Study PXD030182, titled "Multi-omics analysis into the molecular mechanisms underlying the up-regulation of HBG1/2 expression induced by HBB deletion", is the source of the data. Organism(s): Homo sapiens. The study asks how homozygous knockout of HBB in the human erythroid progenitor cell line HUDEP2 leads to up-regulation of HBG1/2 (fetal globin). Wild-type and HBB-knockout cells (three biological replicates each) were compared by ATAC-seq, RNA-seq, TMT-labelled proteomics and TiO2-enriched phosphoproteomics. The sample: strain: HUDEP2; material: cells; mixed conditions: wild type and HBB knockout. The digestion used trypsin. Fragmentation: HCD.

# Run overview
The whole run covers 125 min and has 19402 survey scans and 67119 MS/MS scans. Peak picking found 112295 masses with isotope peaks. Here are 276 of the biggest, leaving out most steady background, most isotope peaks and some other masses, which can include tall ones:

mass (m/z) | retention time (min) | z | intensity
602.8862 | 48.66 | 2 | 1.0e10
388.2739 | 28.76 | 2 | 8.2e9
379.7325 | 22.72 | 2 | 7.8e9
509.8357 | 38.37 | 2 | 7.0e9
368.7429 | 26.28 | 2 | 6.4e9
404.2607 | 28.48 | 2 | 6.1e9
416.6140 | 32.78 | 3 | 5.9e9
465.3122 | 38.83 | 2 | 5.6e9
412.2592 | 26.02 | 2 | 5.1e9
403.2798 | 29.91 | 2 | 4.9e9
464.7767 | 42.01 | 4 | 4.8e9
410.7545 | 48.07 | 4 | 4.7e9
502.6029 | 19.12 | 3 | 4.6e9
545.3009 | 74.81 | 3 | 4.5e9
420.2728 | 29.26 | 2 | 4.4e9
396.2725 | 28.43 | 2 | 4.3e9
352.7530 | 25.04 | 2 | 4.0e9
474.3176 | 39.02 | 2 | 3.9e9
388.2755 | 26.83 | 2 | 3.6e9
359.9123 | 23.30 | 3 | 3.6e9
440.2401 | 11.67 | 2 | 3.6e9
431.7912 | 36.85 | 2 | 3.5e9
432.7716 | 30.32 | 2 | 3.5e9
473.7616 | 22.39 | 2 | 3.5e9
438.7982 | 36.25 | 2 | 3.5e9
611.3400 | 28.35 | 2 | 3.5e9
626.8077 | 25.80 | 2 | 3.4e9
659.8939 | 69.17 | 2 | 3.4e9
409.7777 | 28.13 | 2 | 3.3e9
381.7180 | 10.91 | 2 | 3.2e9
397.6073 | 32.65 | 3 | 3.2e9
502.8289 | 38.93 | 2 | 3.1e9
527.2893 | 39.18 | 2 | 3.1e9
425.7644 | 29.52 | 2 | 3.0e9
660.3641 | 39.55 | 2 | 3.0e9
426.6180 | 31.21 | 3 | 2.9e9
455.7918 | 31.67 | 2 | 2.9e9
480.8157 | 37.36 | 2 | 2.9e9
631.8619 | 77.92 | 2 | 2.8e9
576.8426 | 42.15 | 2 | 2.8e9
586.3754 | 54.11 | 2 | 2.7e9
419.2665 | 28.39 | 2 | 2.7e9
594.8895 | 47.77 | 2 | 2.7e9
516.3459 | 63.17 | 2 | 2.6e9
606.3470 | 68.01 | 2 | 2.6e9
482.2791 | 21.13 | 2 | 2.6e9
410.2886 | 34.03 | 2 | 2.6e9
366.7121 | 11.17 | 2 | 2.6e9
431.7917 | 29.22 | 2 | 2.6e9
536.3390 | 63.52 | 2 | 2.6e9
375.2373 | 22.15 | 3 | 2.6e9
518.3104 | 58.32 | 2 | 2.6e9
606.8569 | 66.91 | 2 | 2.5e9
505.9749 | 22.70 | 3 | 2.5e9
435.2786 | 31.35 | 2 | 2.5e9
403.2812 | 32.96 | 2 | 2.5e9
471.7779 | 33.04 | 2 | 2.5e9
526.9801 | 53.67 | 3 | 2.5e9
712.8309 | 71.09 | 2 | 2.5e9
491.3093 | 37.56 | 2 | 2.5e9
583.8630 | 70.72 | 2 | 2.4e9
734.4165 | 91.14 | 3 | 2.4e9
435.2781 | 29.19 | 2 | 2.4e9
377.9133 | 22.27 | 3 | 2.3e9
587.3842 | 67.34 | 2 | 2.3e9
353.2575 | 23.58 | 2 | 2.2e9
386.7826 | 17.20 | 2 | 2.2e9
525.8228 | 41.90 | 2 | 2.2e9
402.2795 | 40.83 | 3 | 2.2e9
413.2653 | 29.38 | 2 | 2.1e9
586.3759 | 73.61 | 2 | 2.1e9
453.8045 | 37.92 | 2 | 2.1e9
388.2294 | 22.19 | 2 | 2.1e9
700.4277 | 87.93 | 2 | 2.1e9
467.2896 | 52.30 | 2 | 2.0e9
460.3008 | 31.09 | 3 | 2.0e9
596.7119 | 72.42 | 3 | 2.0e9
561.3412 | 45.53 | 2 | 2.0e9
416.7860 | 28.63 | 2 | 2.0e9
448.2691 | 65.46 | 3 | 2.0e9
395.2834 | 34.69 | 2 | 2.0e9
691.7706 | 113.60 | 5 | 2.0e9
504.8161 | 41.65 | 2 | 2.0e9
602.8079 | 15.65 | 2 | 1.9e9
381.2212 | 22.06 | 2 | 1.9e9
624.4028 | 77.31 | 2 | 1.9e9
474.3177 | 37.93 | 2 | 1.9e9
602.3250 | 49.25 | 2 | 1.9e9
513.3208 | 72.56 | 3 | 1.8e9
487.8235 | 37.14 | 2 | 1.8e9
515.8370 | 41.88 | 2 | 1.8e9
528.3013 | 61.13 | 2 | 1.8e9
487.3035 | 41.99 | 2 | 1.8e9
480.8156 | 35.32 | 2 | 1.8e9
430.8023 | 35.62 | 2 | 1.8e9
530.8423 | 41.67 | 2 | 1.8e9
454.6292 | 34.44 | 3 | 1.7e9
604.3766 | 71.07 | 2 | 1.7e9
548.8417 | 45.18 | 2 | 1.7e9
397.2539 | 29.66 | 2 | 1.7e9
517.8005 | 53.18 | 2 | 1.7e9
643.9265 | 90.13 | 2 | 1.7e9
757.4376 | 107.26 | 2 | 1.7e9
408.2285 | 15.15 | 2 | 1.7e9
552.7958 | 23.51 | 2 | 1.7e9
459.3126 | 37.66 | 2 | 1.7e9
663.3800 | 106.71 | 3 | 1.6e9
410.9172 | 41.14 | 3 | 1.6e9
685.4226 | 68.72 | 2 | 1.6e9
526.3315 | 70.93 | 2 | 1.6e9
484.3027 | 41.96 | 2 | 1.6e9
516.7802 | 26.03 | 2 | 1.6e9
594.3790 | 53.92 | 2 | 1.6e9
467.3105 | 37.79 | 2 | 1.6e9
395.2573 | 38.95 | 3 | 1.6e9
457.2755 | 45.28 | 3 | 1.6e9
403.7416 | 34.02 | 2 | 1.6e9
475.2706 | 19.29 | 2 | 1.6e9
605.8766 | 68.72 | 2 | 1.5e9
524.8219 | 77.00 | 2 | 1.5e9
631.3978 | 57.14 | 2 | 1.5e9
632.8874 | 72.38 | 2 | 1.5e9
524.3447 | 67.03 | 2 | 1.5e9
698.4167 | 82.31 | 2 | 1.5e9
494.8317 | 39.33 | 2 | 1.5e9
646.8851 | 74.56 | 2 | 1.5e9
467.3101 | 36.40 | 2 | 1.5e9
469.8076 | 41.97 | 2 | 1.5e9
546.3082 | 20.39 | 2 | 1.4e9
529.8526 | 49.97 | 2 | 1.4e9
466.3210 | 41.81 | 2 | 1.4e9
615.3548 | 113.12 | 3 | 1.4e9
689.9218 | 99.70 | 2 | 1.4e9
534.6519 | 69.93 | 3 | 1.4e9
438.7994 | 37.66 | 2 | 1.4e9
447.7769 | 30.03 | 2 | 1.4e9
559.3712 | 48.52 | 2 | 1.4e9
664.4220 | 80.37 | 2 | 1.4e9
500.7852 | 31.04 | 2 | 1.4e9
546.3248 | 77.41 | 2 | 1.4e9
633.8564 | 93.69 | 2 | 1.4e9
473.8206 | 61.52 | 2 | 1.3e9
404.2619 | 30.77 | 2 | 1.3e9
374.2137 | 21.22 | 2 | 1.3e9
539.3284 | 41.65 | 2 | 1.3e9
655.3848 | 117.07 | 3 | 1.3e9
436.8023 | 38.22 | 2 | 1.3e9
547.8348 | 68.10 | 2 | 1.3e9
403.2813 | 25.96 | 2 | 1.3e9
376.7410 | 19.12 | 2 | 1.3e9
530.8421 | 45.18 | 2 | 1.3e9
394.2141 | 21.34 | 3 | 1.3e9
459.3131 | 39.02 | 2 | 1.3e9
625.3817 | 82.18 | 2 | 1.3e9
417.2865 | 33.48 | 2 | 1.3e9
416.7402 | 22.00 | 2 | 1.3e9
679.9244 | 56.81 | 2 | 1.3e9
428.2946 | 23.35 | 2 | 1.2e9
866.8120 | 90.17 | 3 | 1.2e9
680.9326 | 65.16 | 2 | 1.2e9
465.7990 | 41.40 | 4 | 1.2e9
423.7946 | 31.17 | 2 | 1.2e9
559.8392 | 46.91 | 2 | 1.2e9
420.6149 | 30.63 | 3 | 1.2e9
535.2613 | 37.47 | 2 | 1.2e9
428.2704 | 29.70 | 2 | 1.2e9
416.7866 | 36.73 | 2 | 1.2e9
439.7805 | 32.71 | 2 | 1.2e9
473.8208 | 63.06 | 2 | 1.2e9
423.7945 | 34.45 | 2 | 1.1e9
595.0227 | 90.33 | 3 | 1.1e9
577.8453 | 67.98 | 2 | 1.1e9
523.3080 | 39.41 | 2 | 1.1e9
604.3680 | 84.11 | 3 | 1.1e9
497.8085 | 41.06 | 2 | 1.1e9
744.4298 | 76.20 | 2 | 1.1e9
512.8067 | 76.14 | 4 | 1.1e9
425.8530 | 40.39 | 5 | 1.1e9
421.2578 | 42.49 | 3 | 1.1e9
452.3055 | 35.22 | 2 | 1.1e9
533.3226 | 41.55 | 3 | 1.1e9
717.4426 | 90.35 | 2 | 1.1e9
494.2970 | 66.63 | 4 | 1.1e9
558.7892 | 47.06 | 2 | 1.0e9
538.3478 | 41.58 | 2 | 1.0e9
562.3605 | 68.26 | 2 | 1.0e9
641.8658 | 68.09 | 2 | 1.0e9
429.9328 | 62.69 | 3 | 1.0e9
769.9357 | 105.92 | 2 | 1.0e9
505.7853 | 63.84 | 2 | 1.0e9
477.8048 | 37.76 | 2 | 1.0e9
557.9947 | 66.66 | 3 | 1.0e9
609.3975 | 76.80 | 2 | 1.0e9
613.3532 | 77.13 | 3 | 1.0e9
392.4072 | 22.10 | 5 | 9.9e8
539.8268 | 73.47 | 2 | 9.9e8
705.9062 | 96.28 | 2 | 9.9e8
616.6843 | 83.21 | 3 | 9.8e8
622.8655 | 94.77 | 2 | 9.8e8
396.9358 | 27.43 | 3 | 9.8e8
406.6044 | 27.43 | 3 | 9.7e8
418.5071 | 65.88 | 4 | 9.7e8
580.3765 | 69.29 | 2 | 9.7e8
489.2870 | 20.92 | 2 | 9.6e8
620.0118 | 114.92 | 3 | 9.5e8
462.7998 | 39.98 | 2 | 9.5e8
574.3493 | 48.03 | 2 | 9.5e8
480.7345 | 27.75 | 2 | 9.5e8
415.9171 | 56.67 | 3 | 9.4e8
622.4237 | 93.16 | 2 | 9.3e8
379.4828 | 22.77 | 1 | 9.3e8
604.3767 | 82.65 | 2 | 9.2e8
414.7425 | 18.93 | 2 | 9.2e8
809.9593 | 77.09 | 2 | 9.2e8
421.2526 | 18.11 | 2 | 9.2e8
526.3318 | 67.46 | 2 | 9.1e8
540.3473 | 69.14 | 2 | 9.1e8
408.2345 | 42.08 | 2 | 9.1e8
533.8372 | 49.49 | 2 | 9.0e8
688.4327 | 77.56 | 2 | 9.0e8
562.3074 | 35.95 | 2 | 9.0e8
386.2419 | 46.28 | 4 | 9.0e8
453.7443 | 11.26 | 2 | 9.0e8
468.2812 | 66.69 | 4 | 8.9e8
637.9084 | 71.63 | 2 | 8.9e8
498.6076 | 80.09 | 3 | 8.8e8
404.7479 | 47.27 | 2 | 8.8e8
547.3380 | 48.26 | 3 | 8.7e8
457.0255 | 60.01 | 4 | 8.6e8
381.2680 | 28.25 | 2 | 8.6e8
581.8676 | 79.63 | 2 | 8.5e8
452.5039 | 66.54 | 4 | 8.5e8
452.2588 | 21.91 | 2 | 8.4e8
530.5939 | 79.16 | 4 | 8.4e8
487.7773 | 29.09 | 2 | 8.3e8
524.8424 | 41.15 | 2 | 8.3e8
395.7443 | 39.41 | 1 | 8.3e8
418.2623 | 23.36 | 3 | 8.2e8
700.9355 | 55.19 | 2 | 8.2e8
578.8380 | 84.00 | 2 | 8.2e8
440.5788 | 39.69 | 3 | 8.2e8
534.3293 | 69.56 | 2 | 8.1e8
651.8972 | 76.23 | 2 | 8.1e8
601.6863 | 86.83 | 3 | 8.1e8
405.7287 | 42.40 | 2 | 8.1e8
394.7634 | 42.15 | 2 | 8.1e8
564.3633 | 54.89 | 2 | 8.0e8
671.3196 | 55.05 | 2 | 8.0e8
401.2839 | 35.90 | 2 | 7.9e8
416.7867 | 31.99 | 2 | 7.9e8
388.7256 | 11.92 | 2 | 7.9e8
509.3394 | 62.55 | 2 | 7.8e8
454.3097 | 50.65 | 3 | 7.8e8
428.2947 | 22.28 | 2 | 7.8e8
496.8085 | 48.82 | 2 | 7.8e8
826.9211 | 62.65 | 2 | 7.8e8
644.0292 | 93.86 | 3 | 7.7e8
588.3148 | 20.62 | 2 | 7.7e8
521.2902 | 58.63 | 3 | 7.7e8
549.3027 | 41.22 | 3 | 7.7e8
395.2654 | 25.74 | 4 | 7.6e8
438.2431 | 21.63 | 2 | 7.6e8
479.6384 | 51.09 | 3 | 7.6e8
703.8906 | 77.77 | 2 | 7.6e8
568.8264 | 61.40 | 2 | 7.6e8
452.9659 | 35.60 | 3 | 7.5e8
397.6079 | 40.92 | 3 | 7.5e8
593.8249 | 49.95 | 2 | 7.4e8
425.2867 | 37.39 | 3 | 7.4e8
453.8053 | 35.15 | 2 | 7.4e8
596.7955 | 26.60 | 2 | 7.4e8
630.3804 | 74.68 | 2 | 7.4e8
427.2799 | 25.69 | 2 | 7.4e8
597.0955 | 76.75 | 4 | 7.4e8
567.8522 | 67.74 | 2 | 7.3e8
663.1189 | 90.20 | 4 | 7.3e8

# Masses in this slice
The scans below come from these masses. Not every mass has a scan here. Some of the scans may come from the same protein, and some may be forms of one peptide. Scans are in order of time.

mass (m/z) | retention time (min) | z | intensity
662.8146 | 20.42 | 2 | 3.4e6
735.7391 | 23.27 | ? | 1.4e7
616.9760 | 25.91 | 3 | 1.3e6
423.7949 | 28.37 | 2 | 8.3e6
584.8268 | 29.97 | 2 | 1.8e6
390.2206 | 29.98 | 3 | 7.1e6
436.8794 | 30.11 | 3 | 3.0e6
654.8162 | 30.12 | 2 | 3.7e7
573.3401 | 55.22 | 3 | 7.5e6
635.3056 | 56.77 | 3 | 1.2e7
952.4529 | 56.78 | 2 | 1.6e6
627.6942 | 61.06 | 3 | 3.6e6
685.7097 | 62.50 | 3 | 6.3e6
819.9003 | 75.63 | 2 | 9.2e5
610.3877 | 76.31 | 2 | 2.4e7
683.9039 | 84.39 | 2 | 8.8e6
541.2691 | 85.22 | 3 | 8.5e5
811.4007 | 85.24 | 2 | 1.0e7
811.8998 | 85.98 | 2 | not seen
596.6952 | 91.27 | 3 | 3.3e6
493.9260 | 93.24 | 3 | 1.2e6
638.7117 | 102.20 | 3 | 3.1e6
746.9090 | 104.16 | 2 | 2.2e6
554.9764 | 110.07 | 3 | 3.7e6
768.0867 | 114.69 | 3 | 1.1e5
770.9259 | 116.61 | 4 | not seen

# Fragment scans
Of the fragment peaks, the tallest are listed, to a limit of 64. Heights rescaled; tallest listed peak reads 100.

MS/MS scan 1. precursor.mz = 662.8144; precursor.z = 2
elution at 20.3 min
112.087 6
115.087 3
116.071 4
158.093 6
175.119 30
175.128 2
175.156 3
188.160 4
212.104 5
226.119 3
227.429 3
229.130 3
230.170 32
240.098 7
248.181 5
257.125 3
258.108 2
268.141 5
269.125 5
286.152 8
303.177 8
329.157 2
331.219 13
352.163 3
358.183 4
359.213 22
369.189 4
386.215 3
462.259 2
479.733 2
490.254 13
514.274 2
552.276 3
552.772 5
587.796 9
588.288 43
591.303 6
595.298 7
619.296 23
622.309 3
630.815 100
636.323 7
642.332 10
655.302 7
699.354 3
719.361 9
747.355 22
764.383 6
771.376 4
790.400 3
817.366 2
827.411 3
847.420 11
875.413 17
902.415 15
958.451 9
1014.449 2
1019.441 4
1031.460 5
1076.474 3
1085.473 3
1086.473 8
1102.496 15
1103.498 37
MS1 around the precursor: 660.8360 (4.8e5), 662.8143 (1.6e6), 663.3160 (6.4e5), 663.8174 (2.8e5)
Sequence: (tmt)-EMEQQM(ox)QR
Est. probability: 0.99
From: Carnitine O-palmitoyltransferase 1, liver isoform (CPT1A, P50416)
Matched peaks: 175.12 [y1], 303.18 [y2], 359.21 [b1], 490.25 [b2], 619.30 [b3], 747.36 [b4], 875.41 [b5], 158.09 [y1-NH3], 286.15 [y2-NH3], 386.22 [y3-CH4SO], 514.27 [y4-CH4SO], 642.33 [y5-CH4SO], 771.38 [y6-CH4SO], 817.37 [y6-H2O], 902.42 [y7-CH4SO], 958.45 [b6-CH4SO], 331.22 [a1], 462.26 [a2], 591.30 [a3], 719.36 [a4], 847.42 [a5], 630.82 [precursor-CH4SO++], 112.09 [imm R-NH3], 230.17 [cleaved tag]

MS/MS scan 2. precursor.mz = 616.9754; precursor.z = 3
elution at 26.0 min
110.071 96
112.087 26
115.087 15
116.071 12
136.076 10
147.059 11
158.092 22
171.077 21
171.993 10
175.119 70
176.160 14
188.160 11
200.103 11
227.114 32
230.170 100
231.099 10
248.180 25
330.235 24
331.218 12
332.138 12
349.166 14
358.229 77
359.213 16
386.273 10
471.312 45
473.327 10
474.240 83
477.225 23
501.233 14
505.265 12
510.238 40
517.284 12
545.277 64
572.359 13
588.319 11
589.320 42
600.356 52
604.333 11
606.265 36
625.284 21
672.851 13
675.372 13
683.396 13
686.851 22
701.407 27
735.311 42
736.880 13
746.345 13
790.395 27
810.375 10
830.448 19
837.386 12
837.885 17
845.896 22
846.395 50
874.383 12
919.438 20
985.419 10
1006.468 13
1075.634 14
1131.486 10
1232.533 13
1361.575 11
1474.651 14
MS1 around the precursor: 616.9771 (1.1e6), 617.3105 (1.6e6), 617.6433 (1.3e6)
Sequence: [+229.1629]-QLETEQREEQC[+71.0371]R
Est. probability: 0.90
From: Phosducin-like protein (PDCL, Q13371)
Matched peaks: 175.12 [y1], 349.17 [y2], 477.23 [y3], 606.27 [y4], 735.31 [y5], 510.24 [y7++], 625.28 [y9++], 746.35 [y11++], 358.23 [b1], 471.31 [b2], 600.36 [b3], 701.41 [b4], 830.45 [b5], 686.85 [b9++], 158.09 [y1-NH3], 332.14 [y2-NH3], 874.38 [y6-NH3], 501.23 [y7-H2O++], 1131.49 [y8-NH3], 1232.53 [y9-NH3], 1361.58 [y10-NH3], 1474.65 [y11-NH3], 683.40 [b4-H2O], 330.24 [a1], 572.36 [a3], 231.10 [ET internal], 112.09 [imm R-NH3], 230.17 [cleaved tag]

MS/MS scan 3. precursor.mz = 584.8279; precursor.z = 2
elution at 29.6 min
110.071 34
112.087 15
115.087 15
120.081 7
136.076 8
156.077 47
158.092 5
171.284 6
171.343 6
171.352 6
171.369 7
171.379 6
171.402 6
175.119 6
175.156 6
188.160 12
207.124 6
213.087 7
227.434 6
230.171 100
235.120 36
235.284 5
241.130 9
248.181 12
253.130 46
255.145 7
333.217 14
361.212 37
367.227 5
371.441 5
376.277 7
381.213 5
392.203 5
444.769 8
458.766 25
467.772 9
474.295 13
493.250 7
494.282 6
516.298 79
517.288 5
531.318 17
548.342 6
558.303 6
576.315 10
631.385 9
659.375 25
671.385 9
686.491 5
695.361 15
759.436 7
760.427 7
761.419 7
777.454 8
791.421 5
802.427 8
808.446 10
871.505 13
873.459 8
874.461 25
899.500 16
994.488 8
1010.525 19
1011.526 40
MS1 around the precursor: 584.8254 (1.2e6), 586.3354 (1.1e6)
Sequence: (tmt)-MLGQTRPH
Est. probability: 0.99
From: Focal adhesion kinase 1 (PTK2, Q05397)
Matched peaks: 156.08 [y1], 253.13 [y2], 695.36 [y6], 808.45 [y7], 361.21 [b1], 474.30 [b2], 531.32 [b3], 659.38 [b4], 760.43 [b5], 458.77 [b6++], 235.12 [y2-H2O], 392.20 [y3-NH3], 493.25 [y4-NH3], 791.42 [y7-NH3], 899.50 [b6-NH3], 333.22 [a1], 631.39 [a4], 576.32 [precursor-NH3++], 110.07 [imm H], 112.09 [imm R-NH3], 230.17 [cleaved tag]

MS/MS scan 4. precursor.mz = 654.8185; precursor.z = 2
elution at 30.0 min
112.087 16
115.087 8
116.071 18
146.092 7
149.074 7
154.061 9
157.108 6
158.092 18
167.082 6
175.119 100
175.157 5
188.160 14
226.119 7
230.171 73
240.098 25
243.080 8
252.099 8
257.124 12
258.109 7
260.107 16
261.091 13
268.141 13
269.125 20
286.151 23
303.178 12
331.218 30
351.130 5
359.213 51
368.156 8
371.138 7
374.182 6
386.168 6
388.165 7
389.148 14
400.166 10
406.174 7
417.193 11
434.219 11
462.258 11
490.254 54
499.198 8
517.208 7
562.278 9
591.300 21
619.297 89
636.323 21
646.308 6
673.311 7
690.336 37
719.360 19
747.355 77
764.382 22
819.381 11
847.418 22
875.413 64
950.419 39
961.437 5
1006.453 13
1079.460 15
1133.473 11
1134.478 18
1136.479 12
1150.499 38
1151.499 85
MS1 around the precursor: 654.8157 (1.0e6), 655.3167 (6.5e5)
Against scan 1, the neutral mass is about 15.99 Da lighter. Recurring here: scan 1's b1, b2, b3, b4, b5, y1 and y2.
Sequence: (tmt)-EMEQQMQR
Est. probability: 0.99
From: Carnitine O-palmitoyltransferase 1, liver isoform (CPT1A, P50416)
Matched peaks: 175.12 [y1], 303.18 [y2], 434.22 [y3], 562.28 [y4], 690.34 [y5], 819.38 [y6], 950.42 [y7], 359.21 [b1], 490.25 [b2], 619.30 [b3], 747.36 [b4], 875.41 [b5], 1006.45 [b6], 157.11 [y1-H2O], 158.09 [y1-NH3], 286.15 [y2-NH3], 417.19 [y3-NH3], 673.31 [y5-NH3], 331.22 [a1], 462.26 [a2], 591.30 [a3], 719.36 [a4], 847.42 [a5], 646.31 [precursor-NH3++], 240.10 [EQ-H2O internal], 243.08 [ME-H2O internal], 257.12 [QQ internal], 258.11 [EQ internal], 260.11 [QM internal], 261.09 [ME internal], 368.16 [EQQ-H2O internal], 371.14 [MEQ-H2O internal], 386.17 [EQQ internal], 388.17 [QQM internal], 389.15 [MEQ internal], 517.21 [MEQQ internal], 112.09 [imm R-NH3], 230.17 [cleaved tag]

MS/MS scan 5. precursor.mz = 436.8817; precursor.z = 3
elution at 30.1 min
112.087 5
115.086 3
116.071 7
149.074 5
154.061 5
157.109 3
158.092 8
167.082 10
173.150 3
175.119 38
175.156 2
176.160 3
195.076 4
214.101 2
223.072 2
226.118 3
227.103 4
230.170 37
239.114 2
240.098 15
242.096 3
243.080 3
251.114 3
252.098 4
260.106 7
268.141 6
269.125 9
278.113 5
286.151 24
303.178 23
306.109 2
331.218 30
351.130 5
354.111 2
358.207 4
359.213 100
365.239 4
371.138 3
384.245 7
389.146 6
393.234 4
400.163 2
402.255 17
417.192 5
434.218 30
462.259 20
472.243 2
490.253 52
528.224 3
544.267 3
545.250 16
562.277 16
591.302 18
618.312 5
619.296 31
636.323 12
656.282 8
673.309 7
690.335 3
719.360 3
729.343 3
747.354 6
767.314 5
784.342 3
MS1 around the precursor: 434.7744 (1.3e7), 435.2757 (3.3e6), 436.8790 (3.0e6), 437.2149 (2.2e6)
The same neutral mass as scan 4, at another charge and at about the same time. Recurring here: scan 4's b2, b3, b4, y1, y2, y3, y4 and y5.
Sequence: (tmt)-EMEQQMQR
Est. probability: 0.99
From: Carnitine O-palmitoyltransferase 1, liver isoform (CPT1A, P50416)
Matched peaks: 175.12 [y1], 303.18 [y2], 434.22 [y3], 562.28 [y4], 690.34 [y5], 359.21 [b1], 490.25 [b2], 619.30 [b3], 747.35 [b4], 157.11 [y1-H2O], 158.09 [y1-NH3], 286.15 [y2-NH3], 417.19 [y3-NH3], 544.27 [y4-H2O], 545.25 [y4-NH3], 673.31 [y5-NH3], 472.24 [b2-H2O], 729.34 [b4-H2O], 331.22 [a1], 462.26 [a2], 591.30 [a3], 719.36 [a4], 260.11 [QM internal], 371.14 [MEQ-H2O internal], 389.15 [MEQ internal], 112.09 [imm R-NH3], 230.17 [cleaved tag]

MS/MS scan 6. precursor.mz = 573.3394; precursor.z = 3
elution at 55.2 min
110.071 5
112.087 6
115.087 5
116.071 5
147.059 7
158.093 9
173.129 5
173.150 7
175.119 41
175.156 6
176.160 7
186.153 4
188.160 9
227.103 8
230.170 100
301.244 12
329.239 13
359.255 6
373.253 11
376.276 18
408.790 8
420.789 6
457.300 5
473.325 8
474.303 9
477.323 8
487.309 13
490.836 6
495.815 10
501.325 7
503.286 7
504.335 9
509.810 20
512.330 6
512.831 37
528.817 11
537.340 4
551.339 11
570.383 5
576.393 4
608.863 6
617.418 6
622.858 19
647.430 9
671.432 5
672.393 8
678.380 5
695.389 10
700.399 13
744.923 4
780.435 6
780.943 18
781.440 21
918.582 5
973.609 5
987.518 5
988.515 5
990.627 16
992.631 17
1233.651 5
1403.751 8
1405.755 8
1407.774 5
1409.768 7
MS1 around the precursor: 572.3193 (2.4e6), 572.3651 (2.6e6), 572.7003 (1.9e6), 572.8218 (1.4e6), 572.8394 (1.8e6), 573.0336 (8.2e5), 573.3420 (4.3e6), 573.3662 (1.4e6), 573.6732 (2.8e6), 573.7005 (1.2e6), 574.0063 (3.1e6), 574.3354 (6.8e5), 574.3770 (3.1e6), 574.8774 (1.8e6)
Sequence: [+229.1629]-VC[+71.0371]ASK[+229.1629]PEVTVR
Est. probability: 0.75
Other contenders: none of these (prob. 0.25)
From: SUMO-activating enzyme subunit 2 (UBA2, Q9UBT2), if the peptide is right
Matched peaks: 175.12 [y1], 474.30 [y4], 700.40 [y6], 695.39 [y10++], 329.24 [b1], 503.29 [b2], 509.81 [b5++], 622.86 [b7++], 672.39 [b8++], 158.09 [y1-NH3], 301.24 [a1], 112.09 [imm R-NH3], 230.17 [cleaved tag]

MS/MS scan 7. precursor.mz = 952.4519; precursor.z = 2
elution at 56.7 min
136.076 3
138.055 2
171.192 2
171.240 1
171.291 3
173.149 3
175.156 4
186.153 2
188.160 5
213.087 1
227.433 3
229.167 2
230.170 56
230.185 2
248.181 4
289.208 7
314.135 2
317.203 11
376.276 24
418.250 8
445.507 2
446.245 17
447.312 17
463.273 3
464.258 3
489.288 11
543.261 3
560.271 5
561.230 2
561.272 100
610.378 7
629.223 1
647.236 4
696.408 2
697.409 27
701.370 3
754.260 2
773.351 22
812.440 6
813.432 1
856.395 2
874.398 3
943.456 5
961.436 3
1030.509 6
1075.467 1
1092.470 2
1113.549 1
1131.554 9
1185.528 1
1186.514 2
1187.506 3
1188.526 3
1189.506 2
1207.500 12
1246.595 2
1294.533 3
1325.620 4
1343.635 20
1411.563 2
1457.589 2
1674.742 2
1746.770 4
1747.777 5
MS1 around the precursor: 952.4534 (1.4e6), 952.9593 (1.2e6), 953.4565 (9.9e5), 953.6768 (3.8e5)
Sequence: (tmt)-SEDPDTSMDSYAK(tmt)
Est. probability: 0.99
From: Carnitine O-palmitoyltransferase 1, liver isoform (CPT1A, P50416)
Matched peaks: 376.28 [y1], 447.31 [y2], 610.38 [y3], 697.41 [y4], 812.44 [y5], 1030.51 [y7], 1131.55 [y8], 1343.64 [y10], 317.20 [b1], 446.25 [b2], 561.27 [b3], 773.35 [b5], 874.40 [b6], 961.44 [b7], 1092.47 [b8], 1207.50 [b9], 1294.53 [b10], 1457.59 [b11], 1113.55 [y8-H2O], 1325.62 [y10-H2O], 543.26 [b3-H2O], 856.40 [b6-H2O], 289.21 [a1], 418.25 [a2], 943.46 [precursor-H2O++], 213.09 [DP internal], 314.14 [PDT internal], 647.24 [PDTSMD internal], 136.08 [imm Y], 230.17 [cleaved tag]

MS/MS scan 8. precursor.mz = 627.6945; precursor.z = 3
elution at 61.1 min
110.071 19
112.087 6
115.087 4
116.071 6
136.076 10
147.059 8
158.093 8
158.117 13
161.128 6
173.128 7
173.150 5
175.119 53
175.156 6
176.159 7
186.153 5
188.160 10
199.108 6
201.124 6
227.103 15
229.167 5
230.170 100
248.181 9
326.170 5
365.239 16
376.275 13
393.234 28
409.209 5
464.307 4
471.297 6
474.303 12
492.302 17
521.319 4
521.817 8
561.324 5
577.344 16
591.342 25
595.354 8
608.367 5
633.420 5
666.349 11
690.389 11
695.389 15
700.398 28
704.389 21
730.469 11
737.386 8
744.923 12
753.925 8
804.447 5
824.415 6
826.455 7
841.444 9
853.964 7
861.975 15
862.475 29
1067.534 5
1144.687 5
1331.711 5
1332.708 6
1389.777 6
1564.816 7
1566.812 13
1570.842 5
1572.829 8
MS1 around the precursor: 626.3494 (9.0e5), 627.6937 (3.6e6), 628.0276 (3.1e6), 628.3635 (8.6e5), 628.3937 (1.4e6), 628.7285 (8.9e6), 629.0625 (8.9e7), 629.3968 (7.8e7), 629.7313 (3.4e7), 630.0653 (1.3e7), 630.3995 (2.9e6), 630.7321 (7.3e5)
Sequence: [+229.1629]-YVC[+71.0371]ASK[+229.1629]PEVTVR
Est. probability: 0.90
From: SUMO-activating enzyme subunit 2 (UBA2, Q9UBT2)
Matched peaks: 175.12 [y1], 474.30 [y4], 700.40 [y6], 1144.69 [y8], 608.37 [y9++], 1389.78 [y10], 695.39 [y10++], 744.92 [y11++], 393.23 [b1], 492.30 [b2], 666.35 [b3], 737.39 [b4], 824.42 [b5], 591.34 [b6++], 704.39 [b8++], 753.93 [b9++], 804.45 [b10++], 158.09 [y1-NH3], 365.24 [a1], 464.31 [a2], 173.13 [VT-CO internal], 199.11 [PE-CO internal], 201.12 [VT internal], 227.10 [PE internal], 326.17 [PEV internal], 112.09 [imm R-NH3], 136.08 [imm Y], 230.17 [cleaved tag]

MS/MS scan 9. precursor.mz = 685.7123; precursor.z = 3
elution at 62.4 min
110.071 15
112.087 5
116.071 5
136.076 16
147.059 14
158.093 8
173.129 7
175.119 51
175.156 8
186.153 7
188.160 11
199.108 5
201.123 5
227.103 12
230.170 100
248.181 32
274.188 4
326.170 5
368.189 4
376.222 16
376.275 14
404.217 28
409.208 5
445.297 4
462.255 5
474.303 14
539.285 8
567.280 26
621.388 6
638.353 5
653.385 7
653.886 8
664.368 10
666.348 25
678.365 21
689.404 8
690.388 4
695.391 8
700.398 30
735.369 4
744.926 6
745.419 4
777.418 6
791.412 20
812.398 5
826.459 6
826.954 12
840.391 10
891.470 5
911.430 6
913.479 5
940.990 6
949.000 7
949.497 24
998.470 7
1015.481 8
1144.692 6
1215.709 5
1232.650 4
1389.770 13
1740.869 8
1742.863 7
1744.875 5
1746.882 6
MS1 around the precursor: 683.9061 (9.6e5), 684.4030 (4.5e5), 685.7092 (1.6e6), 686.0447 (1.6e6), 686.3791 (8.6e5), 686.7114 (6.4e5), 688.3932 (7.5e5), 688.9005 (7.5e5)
Compared with scan 8, this peptide measures about 174.05 Da heavier. Shared peaks include that scan's y1, y4, y6, y8, y10, y10++ and y11++. Shifted by that mass: scan 8's b1 to 567.28 (b2 here), b2 to 666.35 (b3 here), b3 to 840.39 (b4 here), b4 to 911.43 (b5 here), b5 to 998.47 (b6 here).
Sequence: [+229.1629]-C[+71.0371]YVC[+71.0371]ASK[+229.1629]PEVTVR
Est. probability: 0.90
From: SUMO-activating enzyme subunit 2 (UBA2, Q9UBT2)
Matched peaks: 175.12 [y1], 274.19 [y2], 474.30 [y4], 700.40 [y6], 1144.69 [y8], 1389.77 [y10], 695.39 [y10++], 744.93 [y11++], 826.46 [y12++], 404.22 [b1], 567.28 [b2], 666.35 [b3], 840.39 [b4], 911.43 [b5], 998.47 [b6], 678.37 [b7++], 791.41 [b9++], 891.47 [b11++], 158.09 [y1-NH3], 376.22 [a1], 539.29 [a2], 638.35 [a3], 812.40 [a4], 173.13 [VT-CO internal], 199.11 [PE-CO internal], 201.12 [VT internal], 227.10 [PE internal], 326.17 [PEV internal], 445.30 [SK[+229.1629] internal], 112.09 [imm R-NH3], 136.08 [imm Y], 230.17 [cleaved tag], 826.95 [y12++ isotope]

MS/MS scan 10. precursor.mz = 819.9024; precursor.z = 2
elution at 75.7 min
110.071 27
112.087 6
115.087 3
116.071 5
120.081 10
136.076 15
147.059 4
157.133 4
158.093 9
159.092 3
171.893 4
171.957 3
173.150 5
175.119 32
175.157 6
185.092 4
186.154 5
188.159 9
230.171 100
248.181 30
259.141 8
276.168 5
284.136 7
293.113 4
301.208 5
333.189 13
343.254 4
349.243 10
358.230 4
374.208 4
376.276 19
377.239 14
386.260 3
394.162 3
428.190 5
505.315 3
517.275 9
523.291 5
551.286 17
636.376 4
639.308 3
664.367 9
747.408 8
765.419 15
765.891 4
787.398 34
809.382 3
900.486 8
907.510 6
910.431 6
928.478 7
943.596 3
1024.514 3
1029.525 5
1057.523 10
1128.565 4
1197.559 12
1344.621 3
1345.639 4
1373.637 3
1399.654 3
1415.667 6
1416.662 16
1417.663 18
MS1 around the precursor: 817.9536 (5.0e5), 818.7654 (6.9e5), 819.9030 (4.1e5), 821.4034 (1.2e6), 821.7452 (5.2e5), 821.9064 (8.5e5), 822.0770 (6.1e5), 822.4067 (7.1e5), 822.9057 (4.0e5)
Sequence: [+229.1629]-FC[+71.0371]LTYEASM[+15.9949]TR picked at isotope +1
Est. probability: 0.90
From: Carnitine O-palmitoyltransferase 1, liver isoform (CPT1A, P50416) (or a close relative)
Matched peaks: 175.12 [y1], 276.17 [y2], 377.24 [b1], 551.29 [b2], 664.37 [b3], 765.42 [b4], 928.48 [b5], 1057.52 [b6], 1128.57 [b7], 158.09 [y1-NH3], 259.14 [y2-NH3], 517.28 [y5-CH4SO], 809.38 [y7-CH4SO], 428.19 [y7-H2O++], 910.43 [y8-CH4SO], 1197.56 [y10-CH4SO], 747.41 [b4-H2O], 1344.62 [b9-H2O], 349.24 [a1], 523.29 [a2], 636.38 [a3], 900.49 [a5], 1029.53 [a6], 787.40 [precursor-CH4SO++], 394.16 [TYE internal], 112.09 [imm R-NH3], 120.08 [imm F], 136.08 [imm Y], 230.17 [cleaved tag]

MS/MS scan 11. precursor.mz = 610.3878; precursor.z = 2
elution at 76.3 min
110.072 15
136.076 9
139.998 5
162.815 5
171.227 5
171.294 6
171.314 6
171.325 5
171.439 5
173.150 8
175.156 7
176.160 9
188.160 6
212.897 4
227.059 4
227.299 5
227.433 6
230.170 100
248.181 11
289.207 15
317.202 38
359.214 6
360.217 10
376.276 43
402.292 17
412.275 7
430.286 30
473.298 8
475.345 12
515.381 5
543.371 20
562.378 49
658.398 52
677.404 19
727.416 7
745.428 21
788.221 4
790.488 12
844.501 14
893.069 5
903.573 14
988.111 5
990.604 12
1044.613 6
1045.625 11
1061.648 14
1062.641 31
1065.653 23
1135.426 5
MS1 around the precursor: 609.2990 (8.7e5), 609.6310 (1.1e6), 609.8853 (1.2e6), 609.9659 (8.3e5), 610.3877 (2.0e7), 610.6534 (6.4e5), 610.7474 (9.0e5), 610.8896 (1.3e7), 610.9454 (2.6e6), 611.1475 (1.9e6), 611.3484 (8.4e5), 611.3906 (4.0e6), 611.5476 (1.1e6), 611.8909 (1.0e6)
Sequence: (tmt)-SLLDSVK(tmt)
Est. probability: 0.99
From: Focal adhesion kinase 1 (PTK2, Q05397)
Matched peaks: 376.28 [y1], 475.35 [y2], 562.38 [y3], 677.40 [y4], 790.49 [y5], 903.57 [y6], 317.20 [b1], 430.29 [b2], 543.37 [b3], 658.40 [b4], 745.43 [b5], 844.50 [b6], 412.28 [b2-H2O], 727.42 [b5-H2O], 289.21 [a1], 402.29 [a2], 515.38 [a3], 230.17 [cleaved tag]

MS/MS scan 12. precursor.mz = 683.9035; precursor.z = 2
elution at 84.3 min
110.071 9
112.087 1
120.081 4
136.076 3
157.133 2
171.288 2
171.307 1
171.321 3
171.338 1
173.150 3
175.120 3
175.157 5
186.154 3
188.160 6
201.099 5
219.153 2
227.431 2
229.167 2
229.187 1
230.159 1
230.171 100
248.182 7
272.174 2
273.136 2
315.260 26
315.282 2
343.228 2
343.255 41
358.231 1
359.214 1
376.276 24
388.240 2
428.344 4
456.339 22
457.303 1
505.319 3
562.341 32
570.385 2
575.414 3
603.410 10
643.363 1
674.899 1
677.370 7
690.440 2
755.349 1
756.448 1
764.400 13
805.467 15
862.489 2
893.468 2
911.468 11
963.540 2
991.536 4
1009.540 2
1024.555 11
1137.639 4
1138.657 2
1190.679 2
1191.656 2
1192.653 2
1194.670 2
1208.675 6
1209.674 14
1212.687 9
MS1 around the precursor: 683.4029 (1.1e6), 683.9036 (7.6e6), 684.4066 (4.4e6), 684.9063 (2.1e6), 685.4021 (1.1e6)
Sequence: (tmt)-LLFSDGEK(tmt)
Est. probability: 0.99
From: Deoxynucleotidyltransferase terminal-interacting protein 1 (DNTTIP1, Q9H147)
Matched peaks: 376.28 [y1], 505.32 [y2], 562.34 [y3], 677.37 [y4], 764.40 [y5], 911.47 [y6], 1024.56 [y7], 343.26 [b1], 456.34 [b2], 603.41 [b3], 690.44 [b4], 805.47 [b5], 862.49 [b6], 991.54 [b7], 315.26 [a1], 428.34 [a2], 575.41 [a3], 963.54 [a7], 674.90 [precursor-H2O++], 120.08 [imm F], 230.17 [cleaved tag]

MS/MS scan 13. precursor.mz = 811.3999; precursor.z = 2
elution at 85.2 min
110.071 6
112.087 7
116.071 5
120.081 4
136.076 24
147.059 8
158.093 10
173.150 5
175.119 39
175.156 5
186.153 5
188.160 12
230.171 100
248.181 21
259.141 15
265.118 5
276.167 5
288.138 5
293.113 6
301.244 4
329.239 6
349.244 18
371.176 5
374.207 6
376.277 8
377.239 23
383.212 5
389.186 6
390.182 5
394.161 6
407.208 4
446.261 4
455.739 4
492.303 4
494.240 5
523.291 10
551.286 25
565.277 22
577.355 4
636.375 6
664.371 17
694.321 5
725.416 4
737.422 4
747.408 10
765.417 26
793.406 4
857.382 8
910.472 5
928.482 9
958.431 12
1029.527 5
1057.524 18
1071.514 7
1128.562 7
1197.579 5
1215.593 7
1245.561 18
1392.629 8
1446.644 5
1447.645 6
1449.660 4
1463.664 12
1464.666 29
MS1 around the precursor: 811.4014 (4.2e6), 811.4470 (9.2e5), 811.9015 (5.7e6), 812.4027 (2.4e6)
Sequence: [+229.1629]-FC[+71.0371]LTYEASMTR
Est. probability: 0.90
From: Carnitine O-palmitoyltransferase 1, liver isoform (CPT1A, P50416) (or a close relative)
Matched peaks: 175.12 [y1], 276.17 [y2], 407.21 [y3], 494.24 [y4], 565.28 [y5], 694.32 [y6], 857.38 [y7], 958.43 [y8], 1071.51 [y9], 1245.56 [y10], 377.24 [b1], 551.29 [b2], 664.37 [b3], 765.42 [b4], 928.48 [b5], 1057.52 [b6], 1128.56 [b7], 1215.59 [b8], 158.09 [y1-NH3], 259.14 [y2-NH3], 390.18 [y3-NH3], 747.41 [b4-H2O], 910.47 [b5-H2O], 1197.58 [b8-H2O], 349.24 [a1], 523.29 [a2], 636.38 [a3], 737.42 [a4], 1029.53 [a6], 265.12 [TY internal], 288.14 [C[+71.0371]L internal], 293.11 [YE internal], 371.18 [C[+71.0371]LT-H2O internal], 389.19 [C[+71.0371]LT internal], 394.16 [TYE internal], 112.09 [imm R-NH3], 120.08 [imm F], 136.08 [imm Y], 230.17 [cleaved tag]

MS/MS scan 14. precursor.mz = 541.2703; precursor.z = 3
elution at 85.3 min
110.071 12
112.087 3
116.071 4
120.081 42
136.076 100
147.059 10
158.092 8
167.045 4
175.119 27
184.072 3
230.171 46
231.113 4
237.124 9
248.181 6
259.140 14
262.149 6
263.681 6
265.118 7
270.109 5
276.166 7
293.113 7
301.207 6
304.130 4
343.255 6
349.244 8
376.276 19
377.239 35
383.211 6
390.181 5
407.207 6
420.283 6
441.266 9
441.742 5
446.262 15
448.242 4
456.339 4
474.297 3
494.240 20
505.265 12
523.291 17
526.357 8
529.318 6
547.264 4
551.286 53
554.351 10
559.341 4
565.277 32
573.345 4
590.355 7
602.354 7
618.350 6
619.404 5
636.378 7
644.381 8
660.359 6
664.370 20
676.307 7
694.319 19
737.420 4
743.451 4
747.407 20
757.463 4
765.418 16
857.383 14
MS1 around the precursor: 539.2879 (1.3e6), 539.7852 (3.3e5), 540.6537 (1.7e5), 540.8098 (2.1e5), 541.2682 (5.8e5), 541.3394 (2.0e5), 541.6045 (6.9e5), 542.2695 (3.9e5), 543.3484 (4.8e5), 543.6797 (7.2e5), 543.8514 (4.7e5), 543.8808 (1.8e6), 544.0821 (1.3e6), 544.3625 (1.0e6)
The same neutral mass as scan 13, in a different charge state and at about the same time. Shared peaks include scan 13's b4, y1, y2, y3, y4, y5, y6 and y7.
Sequence: [+229.1629]-FC[+71.0371]LTYEASMTR
Est. probability: 0.90
From: Carnitine O-palmitoyltransferase 1, liver isoform (CPT1A, P50416) (or a close relative)
Matched peaks: 175.12 [y1], 276.17 [y2], 407.21 [y3], 494.24 [y4], 565.28 [y5], 694.32 [y6], 857.38 [y7], 377.24 [b1], 551.29 [b2], 664.37 [b3], 765.42 [b4], 158.09 [y1-NH3], 259.14 [y2-NH3], 390.18 [y3-NH3], 547.26 [y5-H2O], 676.31 [y6-H2O], 747.41 [b4-H2O], 349.24 [a1], 523.29 [a2], 636.38 [a3], 737.42 [a4], 237.12 [TY-CO internal], 265.12 [TY internal], 293.11 [YE internal], 112.09 [imm R-NH3], 120.08 [imm F], 136.08 [imm Y], 230.17 [cleaved tag]

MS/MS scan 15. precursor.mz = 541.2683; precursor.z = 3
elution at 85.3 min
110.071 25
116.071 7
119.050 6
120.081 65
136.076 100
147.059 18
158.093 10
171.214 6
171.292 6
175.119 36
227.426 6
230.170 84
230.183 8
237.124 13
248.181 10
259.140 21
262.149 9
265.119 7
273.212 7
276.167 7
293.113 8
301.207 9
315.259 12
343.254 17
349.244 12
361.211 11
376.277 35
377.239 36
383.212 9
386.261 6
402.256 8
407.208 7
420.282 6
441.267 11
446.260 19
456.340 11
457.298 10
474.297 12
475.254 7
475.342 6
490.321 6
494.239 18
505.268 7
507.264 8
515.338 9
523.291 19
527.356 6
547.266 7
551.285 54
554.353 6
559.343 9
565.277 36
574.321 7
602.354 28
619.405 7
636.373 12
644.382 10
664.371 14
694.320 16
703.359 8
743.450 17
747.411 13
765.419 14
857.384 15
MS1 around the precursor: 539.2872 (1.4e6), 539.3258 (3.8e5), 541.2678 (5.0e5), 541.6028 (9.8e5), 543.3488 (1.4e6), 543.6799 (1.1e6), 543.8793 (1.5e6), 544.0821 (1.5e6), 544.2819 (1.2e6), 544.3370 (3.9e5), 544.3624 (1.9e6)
The same neutral mass as scan 13, at another charge and at about the same time. The peaks in common include scan 13's b4, y1, y2, y3, y4, y5, y6 and y7.
Sequence: [+229.1629]-FC[+71.0371]LTYEASMTR
Est. probability: 0.90
From: Carnitine O-palmitoyltransferase 1, liver isoform (CPT1A, P50416) (or a close relative)
Matched peaks: 175.12 [y1], 276.17 [y2], 407.21 [y3], 494.24 [y4], 565.28 [y5], 694.32 [y6], 857.38 [y7], 377.24 [b1], 551.29 [b2], 664.37 [b3], 765.42 [b4], 158.09 [y1-NH3], 259.14 [y2-NH3], 547.27 [y5-H2O], 747.41 [b4-H2O], 349.24 [a1], 523.29 [a2], 636.37 [a3], 237.12 [TY-CO internal], 265.12 [TY internal], 293.11 [YE internal], 120.08 [imm F], 136.08 [imm Y], 230.17 [cleaved tag]

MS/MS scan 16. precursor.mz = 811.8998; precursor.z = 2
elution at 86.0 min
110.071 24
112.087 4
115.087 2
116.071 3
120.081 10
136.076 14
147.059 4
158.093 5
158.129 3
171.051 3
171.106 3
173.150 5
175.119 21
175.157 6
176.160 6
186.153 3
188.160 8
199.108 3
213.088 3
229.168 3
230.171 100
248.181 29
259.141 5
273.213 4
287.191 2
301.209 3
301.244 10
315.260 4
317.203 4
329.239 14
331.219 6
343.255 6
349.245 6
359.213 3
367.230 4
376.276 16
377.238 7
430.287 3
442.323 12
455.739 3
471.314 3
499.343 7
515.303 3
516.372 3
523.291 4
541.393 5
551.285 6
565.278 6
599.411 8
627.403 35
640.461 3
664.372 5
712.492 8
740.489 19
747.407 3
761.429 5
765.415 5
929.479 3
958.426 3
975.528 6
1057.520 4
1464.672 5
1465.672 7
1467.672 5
Sequence: [+229.1629]-FC[+71.0371]LTYEASMTR picked at isotope +1
Est. probability: 0.70
Other contenders: none of these (prob. 0.30)
From: Carnitine O-palmitoyltransferase 1, liver isoform (CPT1A, P50416) (or a close relative), if the peptide is right
Matched peaks: 175.12 [y1], 565.28 [y5], 958.43 [y8], 377.24 [b1], 551.29 [b2], 664.37 [b3], 765.42 [b4], 1057.52 [b6], 158.09 [y1-NH3], 259.14 [y2-NH3], 747.41 [b4-H2O], 349.25 [a1], 523.29 [a2], 112.09 [imm R-NH3], 120.08 [imm F], 136.08 [imm Y], 230.17 [cleaved tag]

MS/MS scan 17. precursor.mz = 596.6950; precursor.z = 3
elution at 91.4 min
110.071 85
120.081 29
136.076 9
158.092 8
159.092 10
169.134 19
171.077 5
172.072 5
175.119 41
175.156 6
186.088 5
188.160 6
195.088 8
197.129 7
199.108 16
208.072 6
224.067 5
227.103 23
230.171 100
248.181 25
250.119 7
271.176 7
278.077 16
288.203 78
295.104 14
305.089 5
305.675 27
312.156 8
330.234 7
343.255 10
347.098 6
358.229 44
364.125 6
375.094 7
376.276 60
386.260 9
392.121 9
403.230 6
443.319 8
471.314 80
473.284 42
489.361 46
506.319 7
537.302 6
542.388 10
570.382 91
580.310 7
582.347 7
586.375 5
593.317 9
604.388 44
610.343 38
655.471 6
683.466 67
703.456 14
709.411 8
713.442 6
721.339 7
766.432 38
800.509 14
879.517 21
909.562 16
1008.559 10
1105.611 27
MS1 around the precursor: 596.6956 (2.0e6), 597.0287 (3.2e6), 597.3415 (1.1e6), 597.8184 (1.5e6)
Sequence: (tmt)-QLVLPELGVHGQLR
Est. probability: 0.99
From: Adenylyltransferase and sulfurtransferase MOCS3 (MOCS3, O95396)
Matched peaks: 175.12 [y1], 288.20 [y2], 473.28 [y4], 610.34 [y5], 305.68 [y5++], 709.41 [y6], 766.43 [y7], 879.52 [y8], 1008.56 [y9], 1105.61 [y10], 358.23 [b1], 471.31 [b2], 570.38 [b3], 683.47 [b4], 909.56 [b6], 158.09 [y1-NH3], 271.18 [y2-NH3], 593.32 [y5-NH3], 330.23 [a1], 443.32 [a2], 542.39 [a3], 655.47 [a4], 186.09 [GQ internal], 195.09 [HG internal], 199.11 [PE-CO internal], 227.10 [PE internal], 110.07 [imm H], 230.17 [cleaved tag]

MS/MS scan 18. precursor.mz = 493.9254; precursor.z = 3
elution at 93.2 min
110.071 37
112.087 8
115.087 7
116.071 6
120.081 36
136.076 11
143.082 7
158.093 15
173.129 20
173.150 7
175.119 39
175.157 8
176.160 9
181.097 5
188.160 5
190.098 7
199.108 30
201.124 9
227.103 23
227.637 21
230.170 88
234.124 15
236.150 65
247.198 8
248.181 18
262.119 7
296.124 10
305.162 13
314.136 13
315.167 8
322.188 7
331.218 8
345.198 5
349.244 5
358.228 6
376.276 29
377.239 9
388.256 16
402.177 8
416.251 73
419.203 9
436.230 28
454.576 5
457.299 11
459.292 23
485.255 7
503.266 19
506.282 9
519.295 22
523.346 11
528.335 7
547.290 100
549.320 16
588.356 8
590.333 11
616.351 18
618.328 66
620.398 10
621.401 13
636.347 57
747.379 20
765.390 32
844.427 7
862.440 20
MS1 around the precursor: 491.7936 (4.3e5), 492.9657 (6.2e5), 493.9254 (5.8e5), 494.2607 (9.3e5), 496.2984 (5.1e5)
Sequence: (tmt)-WMAPESINFR
Est. probability: 0.99
From: Focal adhesion kinase 1 (PTK2, Q05397)
Matched peaks: 175.12 [y1], 322.19 [y2], 436.23 [y3], 549.32 [y4], 636.35 [y5], 765.39 [y6], 862.44 [y7], 416.25 [b1], 547.29 [b2], 618.33 [b3], 844.43 [b5], 158.09 [y1-NH3], 305.16 [y2-NH3], 419.20 [y3-NH3], 747.38 [y6-H2O], 388.26 [a1], 519.30 [a2], 590.33 [a3], 173.13 [SI-CO internal], 199.11 [PE-CO internal], 201.12 [SI internal], 227.10 [PE internal], 234.12 [NF-CO internal], 262.12 [NF internal], 296.12 [PES-H2O internal], 314.14 [PES internal], 315.17 [SIN internal], 112.09 [imm R-NH3], 120.08 [imm F], 230.17 [cleaved tag]

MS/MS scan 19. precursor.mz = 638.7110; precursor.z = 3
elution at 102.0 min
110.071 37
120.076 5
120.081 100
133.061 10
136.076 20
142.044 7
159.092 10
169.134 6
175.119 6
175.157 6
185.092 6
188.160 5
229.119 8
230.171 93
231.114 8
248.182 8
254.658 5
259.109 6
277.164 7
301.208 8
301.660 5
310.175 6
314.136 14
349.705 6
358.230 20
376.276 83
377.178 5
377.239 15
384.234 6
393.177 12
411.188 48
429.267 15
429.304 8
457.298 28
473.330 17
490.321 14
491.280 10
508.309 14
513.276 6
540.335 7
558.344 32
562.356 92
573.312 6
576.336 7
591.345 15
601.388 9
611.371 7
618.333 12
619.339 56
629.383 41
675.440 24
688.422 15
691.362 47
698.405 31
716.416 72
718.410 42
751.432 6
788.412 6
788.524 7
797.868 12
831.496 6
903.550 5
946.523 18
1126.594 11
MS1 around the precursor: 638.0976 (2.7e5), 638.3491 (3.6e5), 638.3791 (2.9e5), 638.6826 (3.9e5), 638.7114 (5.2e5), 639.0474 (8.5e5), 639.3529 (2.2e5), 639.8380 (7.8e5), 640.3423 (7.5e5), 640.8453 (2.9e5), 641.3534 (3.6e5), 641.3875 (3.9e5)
Sequence: (tmt)-AGVTASPPTDLIWK(tmt)
Est. probability: 0.99
From: Lamin-B1 (LMNB1, P20700)
Matched peaks: 376.28 [y1], 562.36 [y2], 675.44 [y3], 788.52 [y4], 903.55 [y5], 301.21 [b1], 358.23 [b2], 457.30 [b3], 558.34 [b4], 629.38 [b5], 716.42 [b6], 1126.59 [b10], 591.35 [y8-NH3++], 540.34 [b4-H2O], 611.37 [b5-H2O], 698.41 [b6-H2O], 429.30 [a3], 601.39 [a5], 688.42 [a6], 314.14 [PTD internal], 411.19 [PPTD internal], 159.09 [imm W], 230.17 [cleaved tag]

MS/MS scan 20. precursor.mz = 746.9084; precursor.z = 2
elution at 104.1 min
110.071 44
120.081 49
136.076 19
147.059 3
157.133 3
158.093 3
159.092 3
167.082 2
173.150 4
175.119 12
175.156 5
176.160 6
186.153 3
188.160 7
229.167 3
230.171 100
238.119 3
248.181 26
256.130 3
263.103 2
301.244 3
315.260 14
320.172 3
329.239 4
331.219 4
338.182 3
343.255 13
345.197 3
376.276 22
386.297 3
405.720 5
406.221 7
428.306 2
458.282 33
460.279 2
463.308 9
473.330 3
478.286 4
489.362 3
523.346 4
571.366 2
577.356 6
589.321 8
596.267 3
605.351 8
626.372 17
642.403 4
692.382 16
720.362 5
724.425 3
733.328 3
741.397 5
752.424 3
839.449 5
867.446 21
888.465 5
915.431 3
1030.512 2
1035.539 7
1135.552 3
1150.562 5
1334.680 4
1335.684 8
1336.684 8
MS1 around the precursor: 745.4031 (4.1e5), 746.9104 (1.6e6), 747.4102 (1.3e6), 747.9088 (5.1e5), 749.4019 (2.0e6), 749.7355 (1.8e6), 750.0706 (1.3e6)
Sequence: (tmt)-IDFFDYSK(tmt)
Est. probability: 0.99
From: E3 ubiquitin-protein ligase RNF216 (RNF216, Q9NWF9)
Matched peaks: 376.28 [y1], 463.31 [y2], 626.37 [y3], 741.40 [y4], 888.47 [y5], 1035.54 [y6], 1150.56 [y7], 343.26 [b1], 458.28 [b2], 605.35 [b3], 752.42 [b4], 867.45 [b5], 1030.51 [b6], 315.26 [a1], 577.36 [a3], 724.43 [a4], 839.45 [a5], 120.08 [imm F], 136.08 [imm Y], 230.17 [cleaved tag]

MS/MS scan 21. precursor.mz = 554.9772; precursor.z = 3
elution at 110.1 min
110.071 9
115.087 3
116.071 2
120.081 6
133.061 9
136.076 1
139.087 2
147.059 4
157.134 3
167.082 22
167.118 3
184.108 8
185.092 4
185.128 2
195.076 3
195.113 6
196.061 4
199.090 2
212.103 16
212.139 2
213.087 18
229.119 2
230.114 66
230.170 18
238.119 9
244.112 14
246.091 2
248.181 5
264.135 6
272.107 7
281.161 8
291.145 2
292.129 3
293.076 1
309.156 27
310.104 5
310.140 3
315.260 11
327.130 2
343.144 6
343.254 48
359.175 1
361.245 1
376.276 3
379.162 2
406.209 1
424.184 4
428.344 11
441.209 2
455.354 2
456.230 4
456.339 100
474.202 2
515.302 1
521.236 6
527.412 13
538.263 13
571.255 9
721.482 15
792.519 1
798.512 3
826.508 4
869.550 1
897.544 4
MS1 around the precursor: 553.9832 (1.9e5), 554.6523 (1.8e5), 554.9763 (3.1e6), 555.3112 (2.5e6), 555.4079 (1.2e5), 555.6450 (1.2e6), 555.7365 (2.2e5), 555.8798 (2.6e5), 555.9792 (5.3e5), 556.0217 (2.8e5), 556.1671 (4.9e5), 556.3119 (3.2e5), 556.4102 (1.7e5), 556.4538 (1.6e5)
Sequence: [+229.1629]-LLVPC[+71.0371]ALDPPNPN
Est. probability: 0.90
From: SUMO-activating enzyme subunit 2 (UBA2, Q9UBT2)
Matched peaks: 133.06 [y1], 230.11 [y2], 441.21 [y4], 538.26 [y5], 343.25 [b1], 456.34 [b2], 826.51 [b5], 897.54 [b6], 212.10 [y2-H2O], 213.09 [y2-NH3], 327.13 [y3-NH3], 424.18 [y4-NH3], 521.24 [y5-NH3], 315.26 [a1], 428.34 [a2], 527.41 [a3], 798.51 [a5], 869.55 [a6], 157.13 [AL-CO internal], 167.12 [PP-CO internal], 185.13 [AL internal], 195.11 [PP internal], 229.12 [LD internal], 244.11 [PC[+71.0371]-CO internal], 246.09 [C[+71.0371]A internal], 272.11 [PC[+71.0371] internal], 309.16 [PPN internal], 310.14 [DPP internal], 343.14 [PC[+71.0371]A internal], 359.18 [C[+71.0371]AL internal], 406.21 [PPNP internal], 456.23 [PC[+71.0371]AL internal], 474.20 [C[+71.0371]ALD internal], 571.26 [PC[+71.0371]ALD internal], 230.17 [cleaved tag]

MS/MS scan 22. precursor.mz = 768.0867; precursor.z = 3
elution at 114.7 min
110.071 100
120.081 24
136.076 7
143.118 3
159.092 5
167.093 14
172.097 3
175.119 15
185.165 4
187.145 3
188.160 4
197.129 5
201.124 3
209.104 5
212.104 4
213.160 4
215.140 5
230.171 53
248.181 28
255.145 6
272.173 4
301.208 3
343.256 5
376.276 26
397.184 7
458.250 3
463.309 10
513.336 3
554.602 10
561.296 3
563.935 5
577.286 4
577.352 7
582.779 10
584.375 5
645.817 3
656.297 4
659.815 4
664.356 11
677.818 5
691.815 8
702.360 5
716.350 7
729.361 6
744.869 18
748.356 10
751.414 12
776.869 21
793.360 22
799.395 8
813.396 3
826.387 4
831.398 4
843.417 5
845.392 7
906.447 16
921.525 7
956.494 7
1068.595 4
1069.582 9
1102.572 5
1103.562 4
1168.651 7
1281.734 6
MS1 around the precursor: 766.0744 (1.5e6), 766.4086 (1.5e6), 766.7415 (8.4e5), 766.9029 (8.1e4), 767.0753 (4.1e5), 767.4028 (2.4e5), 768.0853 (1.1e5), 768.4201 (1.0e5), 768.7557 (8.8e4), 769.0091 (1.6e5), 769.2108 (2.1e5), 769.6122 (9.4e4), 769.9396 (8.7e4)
Sequence: (tmt)-EAM(ox)TDIITLFGLSSNSK(tmt) picked at isotope +1
Est. probability: 0.99
From: Carnitine O-palmitoyltransferase 1, liver isoform (CPT1A, P50416)
Matched peaks: 376.28 [y1], 463.31 [y2], 577.35 [y3], 751.41 [y5], 921.53 [y7], 1068.60 [y8], 577.29 [b3], 793.36 [b5], 906.45 [b6], 729.36 [b5-CH4SO], 1102.57 [b8-H2O], 120.08 [imm F], 230.17 [cleaved tag]

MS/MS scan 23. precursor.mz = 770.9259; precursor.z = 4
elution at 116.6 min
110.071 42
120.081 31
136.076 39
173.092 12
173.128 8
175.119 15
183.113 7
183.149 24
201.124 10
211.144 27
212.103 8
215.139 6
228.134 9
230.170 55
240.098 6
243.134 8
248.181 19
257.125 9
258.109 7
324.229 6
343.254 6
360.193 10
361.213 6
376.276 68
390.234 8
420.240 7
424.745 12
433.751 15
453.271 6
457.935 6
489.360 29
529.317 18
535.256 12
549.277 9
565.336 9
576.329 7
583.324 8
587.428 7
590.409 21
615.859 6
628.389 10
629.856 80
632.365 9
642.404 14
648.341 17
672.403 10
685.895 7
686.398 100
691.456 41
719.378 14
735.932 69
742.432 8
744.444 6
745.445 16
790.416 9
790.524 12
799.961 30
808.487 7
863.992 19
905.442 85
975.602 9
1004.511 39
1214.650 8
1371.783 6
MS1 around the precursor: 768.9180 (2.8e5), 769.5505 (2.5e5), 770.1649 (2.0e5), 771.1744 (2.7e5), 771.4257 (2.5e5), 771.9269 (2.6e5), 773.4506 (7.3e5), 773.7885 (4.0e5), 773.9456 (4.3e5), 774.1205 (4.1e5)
Sequence: [+229.1629]-MC[+71.0371]LAADVPLIESGTAGYLGQVTTIK[+229.1629]
Est. probability: 0.90
From: SUMO-activating enzyme subunit 2 (UBA2, Q9UBT2)
Matched peaks: 376.28 [y1], 489.36 [y2], 590.41 [y3], 691.46 [y4], 790.52 [y5], 975.60 [y7], 361.21 [b1], 535.26 [b2], 648.34 [b3], 719.38 [b4], 790.42 [b5], 905.44 [b6], 1004.51 [b7], 1214.65 [b9], 258.11 [AAD internal], 324.23 [PLI internal], 453.27 [PLIE internal], 136.08 [imm Y], 230.17 [cleaved tag]

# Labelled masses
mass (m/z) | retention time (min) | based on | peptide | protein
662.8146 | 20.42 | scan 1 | (tmt)-EMEQQM(ox)QR | CPT1A
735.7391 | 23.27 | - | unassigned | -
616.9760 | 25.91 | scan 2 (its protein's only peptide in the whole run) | [+229.1629]-QLETEQREEQC[+71.0371]R | PDCL (rests on one peptide)
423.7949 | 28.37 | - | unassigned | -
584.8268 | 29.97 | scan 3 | (tmt)-MLGQTRPH | PTK2
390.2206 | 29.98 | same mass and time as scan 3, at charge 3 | (tmt)-MLGQTRPH | PTK2
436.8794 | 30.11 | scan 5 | (tmt)-EMEQQMQR | CPT1A
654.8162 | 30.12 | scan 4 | (tmt)-EMEQQMQR | CPT1A
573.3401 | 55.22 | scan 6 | [+229.1629]-VC[+71.0371]ASK[+229.1629]PEVTVR (uncertain) | UBA2, if the peptide is right
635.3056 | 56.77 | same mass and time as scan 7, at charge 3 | (tmt)-SEDPDTSMDSYAK(tmt) | CPT1A
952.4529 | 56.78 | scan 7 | (tmt)-SEDPDTSMDSYAK(tmt) | CPT1A
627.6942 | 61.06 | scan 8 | [+229.1629]-YVC[+71.0371]ASK[+229.1629]PEVTVR | UBA2
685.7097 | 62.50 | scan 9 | [+229.1629]-C[+71.0371]YVC[+71.0371]ASK[+229.1629]PEVTVR | UBA2
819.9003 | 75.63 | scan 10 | [+229.1629]-FC[+71.0371]LTYEASM[+15.9949]TR picked at isotope +1 | CPT1A (or a close relative)
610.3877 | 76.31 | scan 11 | (tmt)-SLLDSVK(tmt) | PTK2
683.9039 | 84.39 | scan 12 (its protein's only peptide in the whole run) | (tmt)-LLFSDGEK(tmt) | DNTTIP1 (rests on one peptide)
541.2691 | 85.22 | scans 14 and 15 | [+229.1629]-FC[+71.0371]LTYEASMTR | CPT1A (or a close relative)
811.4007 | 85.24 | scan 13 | [+229.1629]-FC[+71.0371]LTYEASMTR | CPT1A (or a close relative)
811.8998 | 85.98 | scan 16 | [+229.1629]-FC[+71.0371]LTYEASMTR picked at isotope +1 (uncertain) | CPT1A (or a close relative), if the peptide is right
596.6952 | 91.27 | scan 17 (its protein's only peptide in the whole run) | (tmt)-QLVLPELGVHGQLR | MOCS3 (rests on one peptide)
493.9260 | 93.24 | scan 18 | (tmt)-WMAPESINFR | PTK2
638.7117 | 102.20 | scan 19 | (tmt)-AGVTASPPTDLIWK(tmt) | LMNB1
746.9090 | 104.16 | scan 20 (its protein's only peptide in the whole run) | (tmt)-IDFFDYSK(tmt) | RNF216 (rests on one peptide)
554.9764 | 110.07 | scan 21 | [+229.1629]-LLVPC[+71.0371]ALDPPNPN | UBA2
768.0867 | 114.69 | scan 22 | (tmt)-EAM(ox)TDIITLFGLSSNSK(tmt) picked at isotope +1 | CPT1A
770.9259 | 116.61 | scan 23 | [+229.1629]-MC[+71.0371]LAADVPLIESGTAGYLGQVTTIK[+229.1629] | UBA2

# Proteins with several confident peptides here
- Scans 1, 4, 5, 7, 10, 13, 14, 15 and 22: 4 peptides of Carnitine O-palmitoyltransferase 1, liver isoform (CPT1A, P50416). These scans cover residues 358-365, 429-441, 585-595 and 756-772 of its 773 residues. 1 of the peptides could also come from a close relative. Scan 16 may belong here too.
- Scans 3, 11 and 18: 3 peptides of Focal adhesion kinase 1 (PTK2, Q05397). These scans cover residues 210-216, 588-597 and 1045-1052 of its 1052 residues.
- Scans 8, 9, 21 and 23: 4 peptides of SUMO-activating enzyme subunit 2 (UBA2, Q9UBT2). These scans cover residues 128-152 and 428-453 of its 640 residues. Scan 6 may belong here too.